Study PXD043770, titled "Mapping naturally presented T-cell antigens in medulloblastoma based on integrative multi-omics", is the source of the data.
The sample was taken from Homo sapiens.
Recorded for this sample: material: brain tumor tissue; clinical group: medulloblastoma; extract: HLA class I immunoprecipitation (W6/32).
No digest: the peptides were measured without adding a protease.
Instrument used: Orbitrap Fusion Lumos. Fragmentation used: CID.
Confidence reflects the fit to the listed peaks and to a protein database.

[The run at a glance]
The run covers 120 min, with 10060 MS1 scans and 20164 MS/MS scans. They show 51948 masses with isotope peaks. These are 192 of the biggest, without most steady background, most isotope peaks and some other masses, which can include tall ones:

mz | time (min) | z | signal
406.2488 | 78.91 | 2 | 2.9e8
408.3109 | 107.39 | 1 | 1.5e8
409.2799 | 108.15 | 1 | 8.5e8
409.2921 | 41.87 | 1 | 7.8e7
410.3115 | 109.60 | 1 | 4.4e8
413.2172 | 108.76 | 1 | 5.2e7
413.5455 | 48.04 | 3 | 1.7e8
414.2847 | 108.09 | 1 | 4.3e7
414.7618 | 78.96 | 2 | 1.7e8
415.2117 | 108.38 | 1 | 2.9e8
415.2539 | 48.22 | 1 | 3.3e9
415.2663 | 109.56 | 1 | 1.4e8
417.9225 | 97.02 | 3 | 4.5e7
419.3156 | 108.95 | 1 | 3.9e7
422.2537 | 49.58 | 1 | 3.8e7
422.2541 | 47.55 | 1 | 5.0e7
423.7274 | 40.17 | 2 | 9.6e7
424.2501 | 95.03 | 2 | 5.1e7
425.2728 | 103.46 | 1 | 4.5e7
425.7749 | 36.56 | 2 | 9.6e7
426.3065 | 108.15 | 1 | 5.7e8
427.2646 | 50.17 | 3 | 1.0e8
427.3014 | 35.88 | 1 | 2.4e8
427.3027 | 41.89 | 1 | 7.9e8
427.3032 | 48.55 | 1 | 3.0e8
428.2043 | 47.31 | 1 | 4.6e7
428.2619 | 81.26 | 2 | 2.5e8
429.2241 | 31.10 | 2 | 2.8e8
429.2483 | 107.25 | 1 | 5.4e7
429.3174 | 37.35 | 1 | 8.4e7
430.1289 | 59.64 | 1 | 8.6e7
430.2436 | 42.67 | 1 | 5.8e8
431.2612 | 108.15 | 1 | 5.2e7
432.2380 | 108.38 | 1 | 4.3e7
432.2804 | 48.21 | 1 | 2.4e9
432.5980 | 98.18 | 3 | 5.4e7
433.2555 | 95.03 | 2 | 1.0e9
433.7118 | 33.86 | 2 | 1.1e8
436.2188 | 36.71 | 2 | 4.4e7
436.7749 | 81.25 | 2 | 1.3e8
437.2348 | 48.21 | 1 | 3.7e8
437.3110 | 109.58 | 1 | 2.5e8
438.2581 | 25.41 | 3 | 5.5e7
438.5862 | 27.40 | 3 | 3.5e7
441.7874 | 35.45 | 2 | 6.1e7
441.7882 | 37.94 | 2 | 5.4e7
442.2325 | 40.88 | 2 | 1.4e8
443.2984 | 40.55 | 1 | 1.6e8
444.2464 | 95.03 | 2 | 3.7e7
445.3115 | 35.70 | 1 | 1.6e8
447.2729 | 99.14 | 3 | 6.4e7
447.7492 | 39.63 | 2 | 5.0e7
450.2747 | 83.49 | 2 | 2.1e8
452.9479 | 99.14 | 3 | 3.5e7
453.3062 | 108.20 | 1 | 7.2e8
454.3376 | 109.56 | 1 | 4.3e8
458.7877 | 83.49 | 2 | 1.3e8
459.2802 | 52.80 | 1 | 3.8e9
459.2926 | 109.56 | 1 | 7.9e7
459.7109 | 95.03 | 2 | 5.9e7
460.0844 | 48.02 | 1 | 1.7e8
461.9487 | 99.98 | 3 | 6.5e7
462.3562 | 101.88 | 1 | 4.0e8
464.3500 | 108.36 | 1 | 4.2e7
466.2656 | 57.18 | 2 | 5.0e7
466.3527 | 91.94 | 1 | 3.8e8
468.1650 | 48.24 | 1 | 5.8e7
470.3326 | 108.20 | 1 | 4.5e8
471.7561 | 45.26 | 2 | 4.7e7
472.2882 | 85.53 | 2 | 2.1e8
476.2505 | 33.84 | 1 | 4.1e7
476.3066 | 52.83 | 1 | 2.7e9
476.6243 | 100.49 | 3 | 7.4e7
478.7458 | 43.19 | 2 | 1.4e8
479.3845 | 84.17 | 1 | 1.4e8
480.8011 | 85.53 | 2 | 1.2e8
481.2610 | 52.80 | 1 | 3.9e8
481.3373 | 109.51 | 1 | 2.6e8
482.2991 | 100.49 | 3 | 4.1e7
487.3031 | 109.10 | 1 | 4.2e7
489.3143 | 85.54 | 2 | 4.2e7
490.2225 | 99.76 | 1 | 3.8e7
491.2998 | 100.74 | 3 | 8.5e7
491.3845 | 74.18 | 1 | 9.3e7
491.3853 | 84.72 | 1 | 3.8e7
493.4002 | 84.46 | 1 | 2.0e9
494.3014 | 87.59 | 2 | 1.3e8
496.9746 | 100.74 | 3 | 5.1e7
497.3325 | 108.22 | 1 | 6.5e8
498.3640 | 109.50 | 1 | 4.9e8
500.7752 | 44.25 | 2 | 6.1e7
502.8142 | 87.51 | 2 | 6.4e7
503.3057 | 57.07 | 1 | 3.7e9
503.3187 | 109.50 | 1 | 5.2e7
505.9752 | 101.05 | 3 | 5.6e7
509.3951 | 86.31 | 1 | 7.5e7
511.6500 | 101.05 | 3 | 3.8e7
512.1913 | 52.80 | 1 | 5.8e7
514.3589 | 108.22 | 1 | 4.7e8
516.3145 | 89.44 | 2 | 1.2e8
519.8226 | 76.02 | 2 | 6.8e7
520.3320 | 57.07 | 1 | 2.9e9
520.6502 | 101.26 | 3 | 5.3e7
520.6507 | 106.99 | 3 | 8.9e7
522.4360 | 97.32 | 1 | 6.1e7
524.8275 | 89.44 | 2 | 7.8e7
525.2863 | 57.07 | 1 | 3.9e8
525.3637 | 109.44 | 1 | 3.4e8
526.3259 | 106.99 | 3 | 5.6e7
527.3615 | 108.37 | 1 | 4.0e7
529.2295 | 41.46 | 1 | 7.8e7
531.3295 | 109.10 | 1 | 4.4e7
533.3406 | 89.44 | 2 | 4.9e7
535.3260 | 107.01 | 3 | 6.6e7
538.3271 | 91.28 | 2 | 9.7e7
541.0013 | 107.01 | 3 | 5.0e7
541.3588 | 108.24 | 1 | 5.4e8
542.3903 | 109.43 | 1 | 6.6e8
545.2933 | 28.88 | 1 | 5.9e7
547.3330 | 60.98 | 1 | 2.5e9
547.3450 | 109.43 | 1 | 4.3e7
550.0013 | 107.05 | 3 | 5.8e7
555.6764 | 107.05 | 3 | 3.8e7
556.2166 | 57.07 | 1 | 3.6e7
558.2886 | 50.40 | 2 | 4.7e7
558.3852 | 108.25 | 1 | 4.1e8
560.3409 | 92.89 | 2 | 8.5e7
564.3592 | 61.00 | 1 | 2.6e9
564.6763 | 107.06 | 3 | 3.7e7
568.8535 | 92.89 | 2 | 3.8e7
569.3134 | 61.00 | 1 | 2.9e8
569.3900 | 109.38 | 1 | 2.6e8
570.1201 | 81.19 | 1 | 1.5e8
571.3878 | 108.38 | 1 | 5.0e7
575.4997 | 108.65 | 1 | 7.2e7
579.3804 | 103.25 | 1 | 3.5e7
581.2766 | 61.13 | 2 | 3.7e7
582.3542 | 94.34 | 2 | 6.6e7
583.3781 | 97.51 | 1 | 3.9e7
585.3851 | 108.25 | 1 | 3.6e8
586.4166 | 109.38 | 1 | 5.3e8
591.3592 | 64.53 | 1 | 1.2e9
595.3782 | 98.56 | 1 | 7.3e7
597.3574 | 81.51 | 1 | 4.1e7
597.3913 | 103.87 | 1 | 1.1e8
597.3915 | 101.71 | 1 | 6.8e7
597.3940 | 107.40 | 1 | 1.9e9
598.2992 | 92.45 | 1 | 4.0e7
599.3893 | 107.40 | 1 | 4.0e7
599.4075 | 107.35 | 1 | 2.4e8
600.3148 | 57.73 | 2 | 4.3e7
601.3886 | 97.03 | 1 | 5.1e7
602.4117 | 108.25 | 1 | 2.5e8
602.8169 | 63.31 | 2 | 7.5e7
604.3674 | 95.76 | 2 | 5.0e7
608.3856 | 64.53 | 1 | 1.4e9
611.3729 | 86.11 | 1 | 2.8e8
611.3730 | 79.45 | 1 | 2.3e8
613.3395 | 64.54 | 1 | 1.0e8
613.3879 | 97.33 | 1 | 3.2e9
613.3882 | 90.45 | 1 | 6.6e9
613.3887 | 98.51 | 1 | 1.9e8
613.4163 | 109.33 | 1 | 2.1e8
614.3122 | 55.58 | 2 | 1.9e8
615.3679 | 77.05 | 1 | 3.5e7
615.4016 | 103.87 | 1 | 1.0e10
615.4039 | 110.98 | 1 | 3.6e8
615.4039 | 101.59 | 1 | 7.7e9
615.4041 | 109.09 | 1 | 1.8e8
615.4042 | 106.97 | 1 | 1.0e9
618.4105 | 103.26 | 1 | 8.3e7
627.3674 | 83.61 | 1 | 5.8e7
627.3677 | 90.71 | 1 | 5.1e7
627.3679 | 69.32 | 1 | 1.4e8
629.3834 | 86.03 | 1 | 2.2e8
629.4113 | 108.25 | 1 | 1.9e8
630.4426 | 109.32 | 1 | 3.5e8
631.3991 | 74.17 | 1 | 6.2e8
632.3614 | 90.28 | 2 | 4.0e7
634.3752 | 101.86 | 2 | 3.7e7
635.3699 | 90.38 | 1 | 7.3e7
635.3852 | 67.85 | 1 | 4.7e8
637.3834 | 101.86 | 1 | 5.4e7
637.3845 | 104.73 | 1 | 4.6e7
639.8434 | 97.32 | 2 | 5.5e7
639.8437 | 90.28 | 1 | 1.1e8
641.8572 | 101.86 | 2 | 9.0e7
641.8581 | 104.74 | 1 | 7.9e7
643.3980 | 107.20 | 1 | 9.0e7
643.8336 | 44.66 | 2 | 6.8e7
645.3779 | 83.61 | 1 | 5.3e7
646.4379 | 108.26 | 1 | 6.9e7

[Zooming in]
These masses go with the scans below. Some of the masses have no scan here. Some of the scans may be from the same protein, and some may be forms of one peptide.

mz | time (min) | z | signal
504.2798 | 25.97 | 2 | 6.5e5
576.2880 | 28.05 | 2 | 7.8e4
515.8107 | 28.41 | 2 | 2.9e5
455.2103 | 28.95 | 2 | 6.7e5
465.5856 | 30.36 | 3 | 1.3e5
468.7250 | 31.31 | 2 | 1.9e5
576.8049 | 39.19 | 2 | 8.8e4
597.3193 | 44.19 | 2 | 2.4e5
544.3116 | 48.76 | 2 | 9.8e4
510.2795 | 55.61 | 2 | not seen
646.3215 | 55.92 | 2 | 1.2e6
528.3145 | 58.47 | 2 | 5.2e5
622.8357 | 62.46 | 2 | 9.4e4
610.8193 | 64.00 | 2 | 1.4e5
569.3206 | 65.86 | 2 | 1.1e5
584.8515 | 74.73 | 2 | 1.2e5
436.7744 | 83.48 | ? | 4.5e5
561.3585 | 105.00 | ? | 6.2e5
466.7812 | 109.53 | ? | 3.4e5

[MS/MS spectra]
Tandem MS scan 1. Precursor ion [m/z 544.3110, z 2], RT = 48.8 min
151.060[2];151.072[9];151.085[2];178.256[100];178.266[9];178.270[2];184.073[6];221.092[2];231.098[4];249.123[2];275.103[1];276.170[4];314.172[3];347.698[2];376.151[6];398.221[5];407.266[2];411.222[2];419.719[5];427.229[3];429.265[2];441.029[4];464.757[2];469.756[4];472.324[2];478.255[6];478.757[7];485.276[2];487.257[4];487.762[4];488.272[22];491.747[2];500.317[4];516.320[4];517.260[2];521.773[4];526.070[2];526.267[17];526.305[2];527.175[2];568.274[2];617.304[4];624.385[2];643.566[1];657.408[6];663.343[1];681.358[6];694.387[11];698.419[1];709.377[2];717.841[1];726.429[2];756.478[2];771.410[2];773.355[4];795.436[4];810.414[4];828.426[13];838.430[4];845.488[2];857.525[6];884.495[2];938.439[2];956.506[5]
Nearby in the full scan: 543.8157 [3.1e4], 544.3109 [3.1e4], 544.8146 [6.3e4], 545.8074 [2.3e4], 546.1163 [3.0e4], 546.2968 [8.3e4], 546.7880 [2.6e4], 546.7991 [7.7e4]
Match: TETVHIFKL
Estimated confidence: confident, 99%
Peak identities: 231.10 = b2 | 407.27 = y3 | 429.27 = y7^2+ | 469.76 = b8-H2O^2+ | 485.28 = y8-NH3^2+ | 568.27 = b5 | 657.41 = y5 | 663.34 = b6-H2O | 681.36 = b6 | 756.48 = y6 | 810.41 = b7-H2O | 828.43 = b7 | 857.53 = y7

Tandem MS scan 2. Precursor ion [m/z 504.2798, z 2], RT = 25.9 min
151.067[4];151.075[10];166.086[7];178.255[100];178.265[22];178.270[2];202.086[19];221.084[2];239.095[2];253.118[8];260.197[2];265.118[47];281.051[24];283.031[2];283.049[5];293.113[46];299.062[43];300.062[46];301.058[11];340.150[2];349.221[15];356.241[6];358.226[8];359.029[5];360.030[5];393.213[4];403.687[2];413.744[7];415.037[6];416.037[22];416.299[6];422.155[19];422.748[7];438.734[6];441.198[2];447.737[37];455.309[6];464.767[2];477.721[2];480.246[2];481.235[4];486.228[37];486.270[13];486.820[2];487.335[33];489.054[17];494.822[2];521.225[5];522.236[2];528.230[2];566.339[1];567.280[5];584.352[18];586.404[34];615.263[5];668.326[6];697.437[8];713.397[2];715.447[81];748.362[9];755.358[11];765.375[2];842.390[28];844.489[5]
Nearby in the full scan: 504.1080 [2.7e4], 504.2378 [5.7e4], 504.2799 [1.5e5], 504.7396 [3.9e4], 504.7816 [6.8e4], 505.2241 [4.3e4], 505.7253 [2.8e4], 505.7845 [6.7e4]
Match: YEEVARKL
Estimated confidence: confident, 99%
Peak identities: 260.20 = y2 | 265.12 = a2 | 293.11 = b2 | 349.22 = y6-H2O^2+ | 356.24 = internal-ARK | 358.23 = y6^2+ | 413.74 = y7-H2O^2+ | 416.30 = y3 | 422.16 = b3 | 422.75 = y7^2+ | 438.73 = b7^2+ | 455.31 = internal-VARK | 487.34 = y4 | 521.23 = b4 | 586.40 = y5 | 697.44 = y6-H2O | 715.45 = y6 | 748.36 = b6 | 844.49 = y7

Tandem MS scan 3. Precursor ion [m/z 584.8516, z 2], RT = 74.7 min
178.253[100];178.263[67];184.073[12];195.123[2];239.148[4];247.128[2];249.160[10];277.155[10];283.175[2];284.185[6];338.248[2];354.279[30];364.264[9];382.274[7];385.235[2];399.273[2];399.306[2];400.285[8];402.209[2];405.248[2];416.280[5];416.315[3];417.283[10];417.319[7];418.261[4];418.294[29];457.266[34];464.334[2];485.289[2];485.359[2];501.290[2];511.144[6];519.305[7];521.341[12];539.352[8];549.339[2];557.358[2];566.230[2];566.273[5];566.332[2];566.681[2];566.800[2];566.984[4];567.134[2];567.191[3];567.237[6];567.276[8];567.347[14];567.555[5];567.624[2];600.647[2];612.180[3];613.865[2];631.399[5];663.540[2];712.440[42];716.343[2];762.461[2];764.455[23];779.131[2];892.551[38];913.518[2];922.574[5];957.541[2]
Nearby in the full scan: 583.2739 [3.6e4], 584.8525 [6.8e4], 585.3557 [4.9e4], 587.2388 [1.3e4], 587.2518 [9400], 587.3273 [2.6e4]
Match: YLKPPIPLDL
Estimated confidence: confident, 99%
Peak identities: 247.13 = y2 | 249.16 = a2 | 277.16 = b2 | 405.25 = b3 | 457.27 = y4 | 519.31 = b9^2+ | 712.44 = b6 | 764.46 = y7 | 892.55 = y8 | 922.57 = b8

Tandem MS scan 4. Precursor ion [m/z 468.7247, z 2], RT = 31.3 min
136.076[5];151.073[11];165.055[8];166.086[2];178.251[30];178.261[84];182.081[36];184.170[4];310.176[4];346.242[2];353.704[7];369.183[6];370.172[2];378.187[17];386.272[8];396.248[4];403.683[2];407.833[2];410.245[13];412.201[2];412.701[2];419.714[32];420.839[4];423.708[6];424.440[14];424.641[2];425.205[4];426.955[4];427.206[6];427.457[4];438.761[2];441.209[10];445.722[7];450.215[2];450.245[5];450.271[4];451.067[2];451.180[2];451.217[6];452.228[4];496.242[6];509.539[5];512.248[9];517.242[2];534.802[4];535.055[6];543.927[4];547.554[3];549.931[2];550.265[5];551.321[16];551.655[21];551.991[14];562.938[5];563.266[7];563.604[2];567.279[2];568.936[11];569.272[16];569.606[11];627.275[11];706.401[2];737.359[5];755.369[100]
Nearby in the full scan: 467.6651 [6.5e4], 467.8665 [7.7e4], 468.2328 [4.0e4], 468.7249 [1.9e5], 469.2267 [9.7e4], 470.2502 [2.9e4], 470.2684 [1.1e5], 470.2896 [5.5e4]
Match: (+42.01)-AQQAADKY
Estimated confidence: confident, 99%
Peak identities: 136.08 = Imm-Y | 182.08 = y1 | 310.18 = y2 | 369.18 = b7-H2O^2+ | 370.17 = b3 | 378.19 = b7^2+ | 412.20 = y7^2+ | 425.21 = y3 | 441.21 = b4 | 496.24 = y4 | 512.25 = b5 | 567.28 = y5 | 627.28 = b6 | 737.36 = b7-H2O | 755.37 = b7

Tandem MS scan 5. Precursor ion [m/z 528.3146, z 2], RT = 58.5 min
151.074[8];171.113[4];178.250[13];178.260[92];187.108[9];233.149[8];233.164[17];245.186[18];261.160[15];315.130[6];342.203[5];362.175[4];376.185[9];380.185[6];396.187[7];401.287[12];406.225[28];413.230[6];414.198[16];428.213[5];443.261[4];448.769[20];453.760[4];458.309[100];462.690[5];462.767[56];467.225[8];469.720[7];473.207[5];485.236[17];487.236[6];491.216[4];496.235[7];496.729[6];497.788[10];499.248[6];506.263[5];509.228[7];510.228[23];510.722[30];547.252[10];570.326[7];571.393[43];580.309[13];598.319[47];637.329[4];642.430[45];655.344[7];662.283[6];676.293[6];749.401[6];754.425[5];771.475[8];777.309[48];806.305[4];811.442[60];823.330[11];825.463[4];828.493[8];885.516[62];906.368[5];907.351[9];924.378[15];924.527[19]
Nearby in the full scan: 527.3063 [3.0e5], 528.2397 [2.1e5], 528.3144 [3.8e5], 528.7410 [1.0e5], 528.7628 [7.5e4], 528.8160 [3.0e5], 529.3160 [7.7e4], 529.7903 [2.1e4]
Match: AVGGEALGRLL
Estimated confidence: confident, 99%
Peak identities: 171.11 = b2 | 245.19 = y2 | 315.13 = internal-GGEA | 396.19 = b5-H2O | 401.29 = y3 | 406.23 = b9^2+ | 414.20 = b5 | 443.26 = y9^2+ | 453.76 = b10-H2O^2+ | 458.31 = y4 | 462.77 = b10^2+ | 467.23 = b6-H2O | 485.24 = b6 | 570.33 = a7 | 571.39 = y5 | 580.31 = b7-H2O | 598.32 = b7 | 637.33 = b8-H2O | 642.43 = y6 | 655.34 = b8 | 771.48 = y7 | 811.44 = b9 | 828.49 = y8 | 885.52 = y9 | 924.53 = b10
Probable second peptide in the scan: FLDGNEM(+15.99)TL (2+), giving 233.15 = y2 | 261.16 = b2 | 376.19 = b3 | 380.19 = y3 | 509.23 = y4 | 547.25 = b5 | 676.29 = b6 | 823.33 = b7 | 924.38 = b8

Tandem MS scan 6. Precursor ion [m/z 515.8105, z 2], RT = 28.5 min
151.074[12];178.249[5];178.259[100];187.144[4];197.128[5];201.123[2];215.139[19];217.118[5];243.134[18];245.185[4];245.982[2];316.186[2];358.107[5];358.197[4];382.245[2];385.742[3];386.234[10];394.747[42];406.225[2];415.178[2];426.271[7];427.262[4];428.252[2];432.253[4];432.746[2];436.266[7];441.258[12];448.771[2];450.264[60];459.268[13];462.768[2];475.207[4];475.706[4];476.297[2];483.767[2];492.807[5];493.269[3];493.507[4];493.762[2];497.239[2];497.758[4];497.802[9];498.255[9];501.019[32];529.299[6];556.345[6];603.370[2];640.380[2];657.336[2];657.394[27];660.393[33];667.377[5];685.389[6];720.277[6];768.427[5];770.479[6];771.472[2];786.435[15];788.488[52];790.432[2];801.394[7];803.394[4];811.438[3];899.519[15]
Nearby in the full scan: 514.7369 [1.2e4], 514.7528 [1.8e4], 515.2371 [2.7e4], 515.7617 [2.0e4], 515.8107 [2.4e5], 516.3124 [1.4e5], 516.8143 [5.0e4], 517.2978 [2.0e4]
Match: LEKGKETLL
Estimated confidence: confident, 99%
Peak identities: 215.14 = a2 | 243.13 = b2 | 245.19 = y2 | 385.74 = y7-H2O^2+ | 386.23 = y7-NH3^2+ | 394.75 = y7^2+ | 428.25 = b4 | 441.26 = b8-H2O^2+ | 450.26 = b8^2+ | 459.27 = y8^2+ | 556.35 = b5 | 603.37 = y5 | 657.39 = a6 | 660.39 = y6 | 667.38 = b6-H2O | 685.39 = b6 | 768.43 = b7-H2O | 770.48 = y7-H2O | 786.44 = b7 | 788.49 = y7 | 899.52 = b8

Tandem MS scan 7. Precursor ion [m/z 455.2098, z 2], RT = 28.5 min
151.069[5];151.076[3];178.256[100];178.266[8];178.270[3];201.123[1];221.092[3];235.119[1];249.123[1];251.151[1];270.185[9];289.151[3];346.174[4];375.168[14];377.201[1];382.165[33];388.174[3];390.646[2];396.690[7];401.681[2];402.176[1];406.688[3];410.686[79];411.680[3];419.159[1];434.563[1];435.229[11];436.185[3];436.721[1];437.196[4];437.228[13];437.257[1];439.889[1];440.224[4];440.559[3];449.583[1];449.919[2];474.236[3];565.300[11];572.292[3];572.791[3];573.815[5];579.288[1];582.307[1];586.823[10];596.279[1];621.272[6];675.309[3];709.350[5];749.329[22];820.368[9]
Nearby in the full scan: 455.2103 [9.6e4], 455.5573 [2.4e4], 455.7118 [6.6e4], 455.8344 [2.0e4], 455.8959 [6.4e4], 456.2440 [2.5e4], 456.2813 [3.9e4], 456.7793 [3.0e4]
Match: FTPQM(+15.99)QAA
Estimated confidence: fairly confident, 90%
Peak identities: 249.12 = b2 | 289.15 = y3 | 346.17 = b3 | 419.16 = y4-NH3 | 436.19 = y4 | 474.24 = b4 | 621.27 = b5 | 749.33 = b6 | 820.37 = b7

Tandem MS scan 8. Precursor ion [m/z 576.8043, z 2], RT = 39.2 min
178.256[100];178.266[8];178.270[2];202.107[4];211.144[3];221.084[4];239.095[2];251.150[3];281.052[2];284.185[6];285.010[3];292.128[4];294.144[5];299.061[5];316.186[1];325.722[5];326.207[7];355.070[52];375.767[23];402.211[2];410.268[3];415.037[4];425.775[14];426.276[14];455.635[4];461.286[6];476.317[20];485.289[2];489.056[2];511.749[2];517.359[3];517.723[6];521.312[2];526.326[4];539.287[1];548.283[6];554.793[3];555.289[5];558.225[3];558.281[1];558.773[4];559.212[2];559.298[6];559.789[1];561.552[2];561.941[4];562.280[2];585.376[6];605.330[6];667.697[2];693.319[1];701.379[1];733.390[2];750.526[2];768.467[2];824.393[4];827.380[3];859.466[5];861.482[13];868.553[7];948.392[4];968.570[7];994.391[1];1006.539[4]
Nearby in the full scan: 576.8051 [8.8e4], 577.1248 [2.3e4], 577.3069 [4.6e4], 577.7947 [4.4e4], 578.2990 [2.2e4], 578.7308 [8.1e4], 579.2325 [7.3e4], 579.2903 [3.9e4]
Match: YQKQPTIFQ
Estimated confidence: fairly confident, 90%
Peak identities: 292.13 = b2 | 294.14 = y2 | 402.21 = b3-H2O | 548.28 = b4 | 605.33 = y5 | 733.39 = y6 | 859.47 = b7 | 861.48 = y7 | 1006.54 = b8

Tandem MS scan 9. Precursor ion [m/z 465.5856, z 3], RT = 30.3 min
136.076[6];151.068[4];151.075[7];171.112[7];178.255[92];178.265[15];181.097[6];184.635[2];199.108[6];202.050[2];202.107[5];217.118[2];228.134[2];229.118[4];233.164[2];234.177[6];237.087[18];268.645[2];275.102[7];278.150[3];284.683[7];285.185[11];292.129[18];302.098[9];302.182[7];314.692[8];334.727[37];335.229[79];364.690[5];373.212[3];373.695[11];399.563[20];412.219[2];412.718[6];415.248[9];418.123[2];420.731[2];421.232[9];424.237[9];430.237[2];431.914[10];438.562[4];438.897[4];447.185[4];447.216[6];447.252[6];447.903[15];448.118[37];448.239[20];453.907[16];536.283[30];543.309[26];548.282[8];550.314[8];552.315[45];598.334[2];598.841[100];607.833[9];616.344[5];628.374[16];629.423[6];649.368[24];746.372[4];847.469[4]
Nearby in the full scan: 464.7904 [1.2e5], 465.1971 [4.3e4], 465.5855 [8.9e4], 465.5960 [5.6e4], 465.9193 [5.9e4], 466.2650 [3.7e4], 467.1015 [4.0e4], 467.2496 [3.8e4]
Compared with scan 8, the neutral mass is about 242.14 Da heavier. The peaks in common include scan 8's b2 and b4. Shifted by that mass: that scan's y2 to 536.28 (y4 here), y5 to 847.47 (y7 here).
Match: YQKQPTIFQNK
Estimated confidence: confident, 99%
Peak identities: 136.08 = Imm-Y | 268.65 = y4^2+ | 275.10 = b2-NH3 | 292.13 = b2 | 364.69 = b6-H2O^2+ | 373.70 = b6^2+ | 421.23 = b7-H2O^2+ | 424.24 = y7^2+ | 430.24 = b7^2+ | 536.28 = y4 | 543.31 = y9-H2O^2+ | 548.28 = b4 | 552.32 = y9^2+ | 607.83 = y10-NH3^2+ | 616.34 = y10^2+ | 649.37 = y5 | 847.47 = y7

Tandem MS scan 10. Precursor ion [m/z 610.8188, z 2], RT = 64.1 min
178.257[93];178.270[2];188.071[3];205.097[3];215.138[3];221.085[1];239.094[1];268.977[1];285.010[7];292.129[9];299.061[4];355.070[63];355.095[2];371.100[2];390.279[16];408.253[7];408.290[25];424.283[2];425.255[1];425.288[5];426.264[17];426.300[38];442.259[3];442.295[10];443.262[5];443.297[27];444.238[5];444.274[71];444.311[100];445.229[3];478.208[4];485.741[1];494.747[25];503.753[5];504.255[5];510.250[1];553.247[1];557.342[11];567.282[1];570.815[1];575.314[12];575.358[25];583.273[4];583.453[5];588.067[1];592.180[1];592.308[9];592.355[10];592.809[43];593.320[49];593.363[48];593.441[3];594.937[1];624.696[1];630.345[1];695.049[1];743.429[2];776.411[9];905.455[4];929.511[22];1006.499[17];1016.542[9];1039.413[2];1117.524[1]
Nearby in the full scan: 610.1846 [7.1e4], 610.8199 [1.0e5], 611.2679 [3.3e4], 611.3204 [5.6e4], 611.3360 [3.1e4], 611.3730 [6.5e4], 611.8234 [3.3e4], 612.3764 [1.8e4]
Match: ITTEGKLWSW
Estimated confidence: fairly confident, 90%
Peak identities: 205.10 = y1 | 215.14 = b2 | 292.13 = y2 | 445.23 = b4 | 478.21 = y3 | 494.75 = y8-H2O^2+ | 503.75 = y8^2+ | 504.26 = y8^2+ isotope | 630.35 = b6 | 743.43 = b7 | 776.41 = y6 | 905.46 = y7 | 929.51 = b8 | 1006.50 = y8 | 1016.54 = b9

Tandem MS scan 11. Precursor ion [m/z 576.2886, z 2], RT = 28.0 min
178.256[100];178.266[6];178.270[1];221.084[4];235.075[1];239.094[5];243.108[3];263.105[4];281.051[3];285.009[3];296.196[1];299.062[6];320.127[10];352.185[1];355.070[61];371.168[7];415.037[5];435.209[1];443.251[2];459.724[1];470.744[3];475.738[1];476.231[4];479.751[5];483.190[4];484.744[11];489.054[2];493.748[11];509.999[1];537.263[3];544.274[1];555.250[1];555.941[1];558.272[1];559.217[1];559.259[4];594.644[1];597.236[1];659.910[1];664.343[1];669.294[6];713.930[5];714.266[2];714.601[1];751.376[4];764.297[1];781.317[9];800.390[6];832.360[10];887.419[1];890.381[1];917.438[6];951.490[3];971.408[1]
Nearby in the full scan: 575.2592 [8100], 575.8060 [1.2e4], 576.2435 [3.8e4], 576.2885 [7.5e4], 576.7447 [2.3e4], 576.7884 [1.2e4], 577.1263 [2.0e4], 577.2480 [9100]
Match: AESKQAGQSVF
Estimated confidence: fairly confident, 90%
Peak identities: 352.19 = y3 | 435.21 = b9-H2O^2+ | 484.74 = b10-H2O^2+ | 493.75 = b10^2+ | 537.26 = y5 | 544.27 = b5 | 800.39 = b8 | 887.42 = b9 | 951.49 = y9

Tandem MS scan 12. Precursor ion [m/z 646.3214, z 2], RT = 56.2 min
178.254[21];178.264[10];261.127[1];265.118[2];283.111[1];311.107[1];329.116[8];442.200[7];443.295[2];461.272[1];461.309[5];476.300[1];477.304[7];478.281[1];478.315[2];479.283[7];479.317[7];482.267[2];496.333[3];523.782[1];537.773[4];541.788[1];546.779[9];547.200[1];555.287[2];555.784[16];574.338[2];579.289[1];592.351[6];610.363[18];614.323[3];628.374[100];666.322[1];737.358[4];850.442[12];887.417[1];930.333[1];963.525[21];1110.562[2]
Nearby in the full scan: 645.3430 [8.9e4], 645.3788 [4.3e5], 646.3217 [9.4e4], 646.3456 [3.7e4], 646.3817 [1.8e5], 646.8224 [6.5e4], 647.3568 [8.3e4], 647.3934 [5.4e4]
Match: RTFSSSALLM(+15.99)Y
Estimated confidence: confident, 99%
Peak identities: 265.12 = y2-CH4SO | 311.11 = y2-H2O | 329.12 = y2 | 442.20 = y3 | 482.27 = b9^2+ | 546.78 = b10-H2O^2+ | 555.29 = y4 | 555.78 = b10^2+ | 579.29 = b5 | 614.32 = precursor-CH4SO^2+ | 666.32 = b6 | 737.36 = b7 | 850.44 = b8 | 887.42 = y8 | 963.53 = b9 | 1110.56 = b10

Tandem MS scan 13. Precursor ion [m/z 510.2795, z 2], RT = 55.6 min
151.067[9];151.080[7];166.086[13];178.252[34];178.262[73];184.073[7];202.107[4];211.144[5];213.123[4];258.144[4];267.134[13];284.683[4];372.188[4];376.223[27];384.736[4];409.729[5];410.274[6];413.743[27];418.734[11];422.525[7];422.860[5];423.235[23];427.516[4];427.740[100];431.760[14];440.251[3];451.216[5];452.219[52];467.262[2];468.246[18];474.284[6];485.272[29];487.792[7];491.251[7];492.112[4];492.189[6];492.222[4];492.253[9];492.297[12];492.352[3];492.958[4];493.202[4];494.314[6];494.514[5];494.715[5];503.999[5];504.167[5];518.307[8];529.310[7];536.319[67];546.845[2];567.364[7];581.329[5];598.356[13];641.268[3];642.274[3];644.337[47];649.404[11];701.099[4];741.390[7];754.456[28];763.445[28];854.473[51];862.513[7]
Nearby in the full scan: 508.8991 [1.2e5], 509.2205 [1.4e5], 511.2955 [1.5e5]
Match: TTRGLDPLF
Estimated confidence: fairly confident, 95%
Peak identities: 166.09 = y1 | 376.22 = y3 | 418.73 = b8-H2O^2+ | 427.74 = b8^2+ | 491.25 = y4 | 529.31 = b5 | 644.34 = b6 | 741.39 = b7 | 854.47 = b8

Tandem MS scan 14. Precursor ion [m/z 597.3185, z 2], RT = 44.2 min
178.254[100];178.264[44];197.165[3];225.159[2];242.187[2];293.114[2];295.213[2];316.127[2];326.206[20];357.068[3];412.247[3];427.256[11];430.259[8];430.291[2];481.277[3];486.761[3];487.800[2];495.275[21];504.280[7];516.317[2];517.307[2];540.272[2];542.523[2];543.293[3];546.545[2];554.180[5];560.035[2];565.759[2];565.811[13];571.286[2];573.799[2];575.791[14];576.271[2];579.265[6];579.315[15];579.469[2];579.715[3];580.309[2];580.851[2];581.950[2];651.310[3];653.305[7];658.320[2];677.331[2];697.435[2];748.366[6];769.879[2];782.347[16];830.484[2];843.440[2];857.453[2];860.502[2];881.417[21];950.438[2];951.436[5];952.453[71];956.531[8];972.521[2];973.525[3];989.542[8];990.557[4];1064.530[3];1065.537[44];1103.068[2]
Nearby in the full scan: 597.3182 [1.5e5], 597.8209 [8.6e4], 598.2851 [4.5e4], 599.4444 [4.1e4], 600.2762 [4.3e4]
Match: KLAVERYEW
Estimated confidence: confident, 99%
Peak identities: 225.16 = b2-NH3 | 242.19 = b2 | 295.21 = b3-H2O | 316.13 = y2-H2O | 486.76 = b8-NH3^2+ | 495.28 = b8^2+ | 653.31 = y4 | 697.44 = b6 | 782.35 = y5 | 860.50 = b7 | 881.42 = y6 | 952.45 = y7 | 972.52 = b8-NH3 | 989.54 = b8 | 1065.54 = y8

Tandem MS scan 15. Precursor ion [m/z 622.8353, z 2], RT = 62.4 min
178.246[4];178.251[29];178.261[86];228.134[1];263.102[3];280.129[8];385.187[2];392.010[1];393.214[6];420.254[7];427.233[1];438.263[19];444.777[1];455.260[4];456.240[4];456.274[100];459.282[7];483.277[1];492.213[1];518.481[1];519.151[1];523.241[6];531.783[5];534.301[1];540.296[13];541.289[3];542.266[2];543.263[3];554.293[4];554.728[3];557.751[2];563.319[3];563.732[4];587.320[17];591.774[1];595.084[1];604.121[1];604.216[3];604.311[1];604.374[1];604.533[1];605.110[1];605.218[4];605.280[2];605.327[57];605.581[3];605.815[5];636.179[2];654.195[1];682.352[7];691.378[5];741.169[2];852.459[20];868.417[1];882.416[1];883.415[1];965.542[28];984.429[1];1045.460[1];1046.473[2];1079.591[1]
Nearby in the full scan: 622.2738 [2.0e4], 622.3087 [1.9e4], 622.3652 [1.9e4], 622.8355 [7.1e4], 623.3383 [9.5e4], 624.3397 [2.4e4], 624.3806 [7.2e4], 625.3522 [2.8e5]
Match: KGDGPVQGIINF
Estimated confidence: fairly confident, 90%
Peak identities: 263.10 = y2-NH3 | 280.13 = y2 | 393.21 = y3 | 483.28 = b10^2+ | 531.78 = b11-NH3^2+ | 540.30 = b11^2+ | 554.29 = b6 | 563.32 = y5 | 682.35 = b7 | 691.38 = y6 | 852.46 = b9 | 965.54 = b10 | 1079.59 = b11

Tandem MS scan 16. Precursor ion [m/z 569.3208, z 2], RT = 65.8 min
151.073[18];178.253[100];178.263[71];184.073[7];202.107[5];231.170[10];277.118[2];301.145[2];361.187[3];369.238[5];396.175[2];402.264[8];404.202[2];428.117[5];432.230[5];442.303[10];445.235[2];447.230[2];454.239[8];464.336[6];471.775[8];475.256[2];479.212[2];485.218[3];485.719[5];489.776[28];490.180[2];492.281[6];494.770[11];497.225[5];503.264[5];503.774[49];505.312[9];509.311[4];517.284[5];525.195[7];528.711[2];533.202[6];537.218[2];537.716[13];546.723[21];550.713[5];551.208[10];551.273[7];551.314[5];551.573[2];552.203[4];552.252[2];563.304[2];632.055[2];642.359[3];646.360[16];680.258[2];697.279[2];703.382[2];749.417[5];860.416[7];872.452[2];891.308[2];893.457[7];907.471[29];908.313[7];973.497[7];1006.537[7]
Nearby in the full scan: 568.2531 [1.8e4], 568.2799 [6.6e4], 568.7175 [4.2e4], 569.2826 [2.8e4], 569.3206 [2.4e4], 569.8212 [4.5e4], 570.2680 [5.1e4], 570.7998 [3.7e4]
Match: KM(+15.99)LSGIGGFVL
Estimated confidence: confident, 99%
Peak identities: 231.17 = y2 | 361.19 = internal-GGFV | 445.24 = b9-H2O^2+ | 454.24 = b9^2+ | 492.28 = y5 | 494.77 = b10-H2O^2+ | 503.77 = b10^2+ | 646.36 = b6 | 703.38 = b7 | 749.42 = y8 | 907.47 = b9 | 1006.54 = b10

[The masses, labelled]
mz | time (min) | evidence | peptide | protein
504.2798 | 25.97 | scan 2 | YEEVARKL | TPM4 (or a close relative)
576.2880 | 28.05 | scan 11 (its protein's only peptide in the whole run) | AESKQAGQSVF | MIF4GD (rests on one peptide)
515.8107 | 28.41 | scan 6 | LEKGKETLL | HLA-E
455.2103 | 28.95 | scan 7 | FTPQM(+15.99)QAA | HBD (or a close relative)
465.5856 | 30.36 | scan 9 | YQKQPTIFQNK | RPS11
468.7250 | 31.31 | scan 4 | (+42.01)-AQQAADKY | MYH9
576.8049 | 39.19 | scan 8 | YQKQPTIFQ | RPS11
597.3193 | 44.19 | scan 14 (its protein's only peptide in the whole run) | KLAVERYEW | KDM6A (or a close relative) (rests on one peptide)
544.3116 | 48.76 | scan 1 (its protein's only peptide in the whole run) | TETVHIFKL | WIPI2 (or a close relative) (rests on one peptide)
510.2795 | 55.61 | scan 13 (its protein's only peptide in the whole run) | TTRGLDPLF | INTS4 (rests on one peptide)
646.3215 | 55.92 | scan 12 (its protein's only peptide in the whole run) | RTFSSSALLM(+15.99)Y | LAMA2 (rests on one peptide)
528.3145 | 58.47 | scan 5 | AVGGEALGRLL | HBD (or a close relative)
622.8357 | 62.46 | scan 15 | KGDGPVQGIINF | SOD1
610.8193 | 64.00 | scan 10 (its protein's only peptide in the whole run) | ITTEGKLWSW | RCC2 (rests on one peptide)
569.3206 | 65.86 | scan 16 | KM(+15.99)LSGIGGFVL | HLA-DQB1 (or a close relative)
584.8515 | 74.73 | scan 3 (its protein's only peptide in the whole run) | YLKPPIPLDL | PRELP (rests on one peptide)
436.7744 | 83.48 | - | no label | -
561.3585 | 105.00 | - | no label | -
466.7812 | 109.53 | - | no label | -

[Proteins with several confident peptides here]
- Scans 5 and 7: 2 peptides of Hemoglobin subunit delta (HBD, P02042). These scans cover residues 23-33 and 123-130 of its 147 residues.
- Scans 8 and 9: 2 peptides of Small ribosomal subunit protein uS17 (RPS11, P62280). These scans cover residues 10-20 of its 158 residues.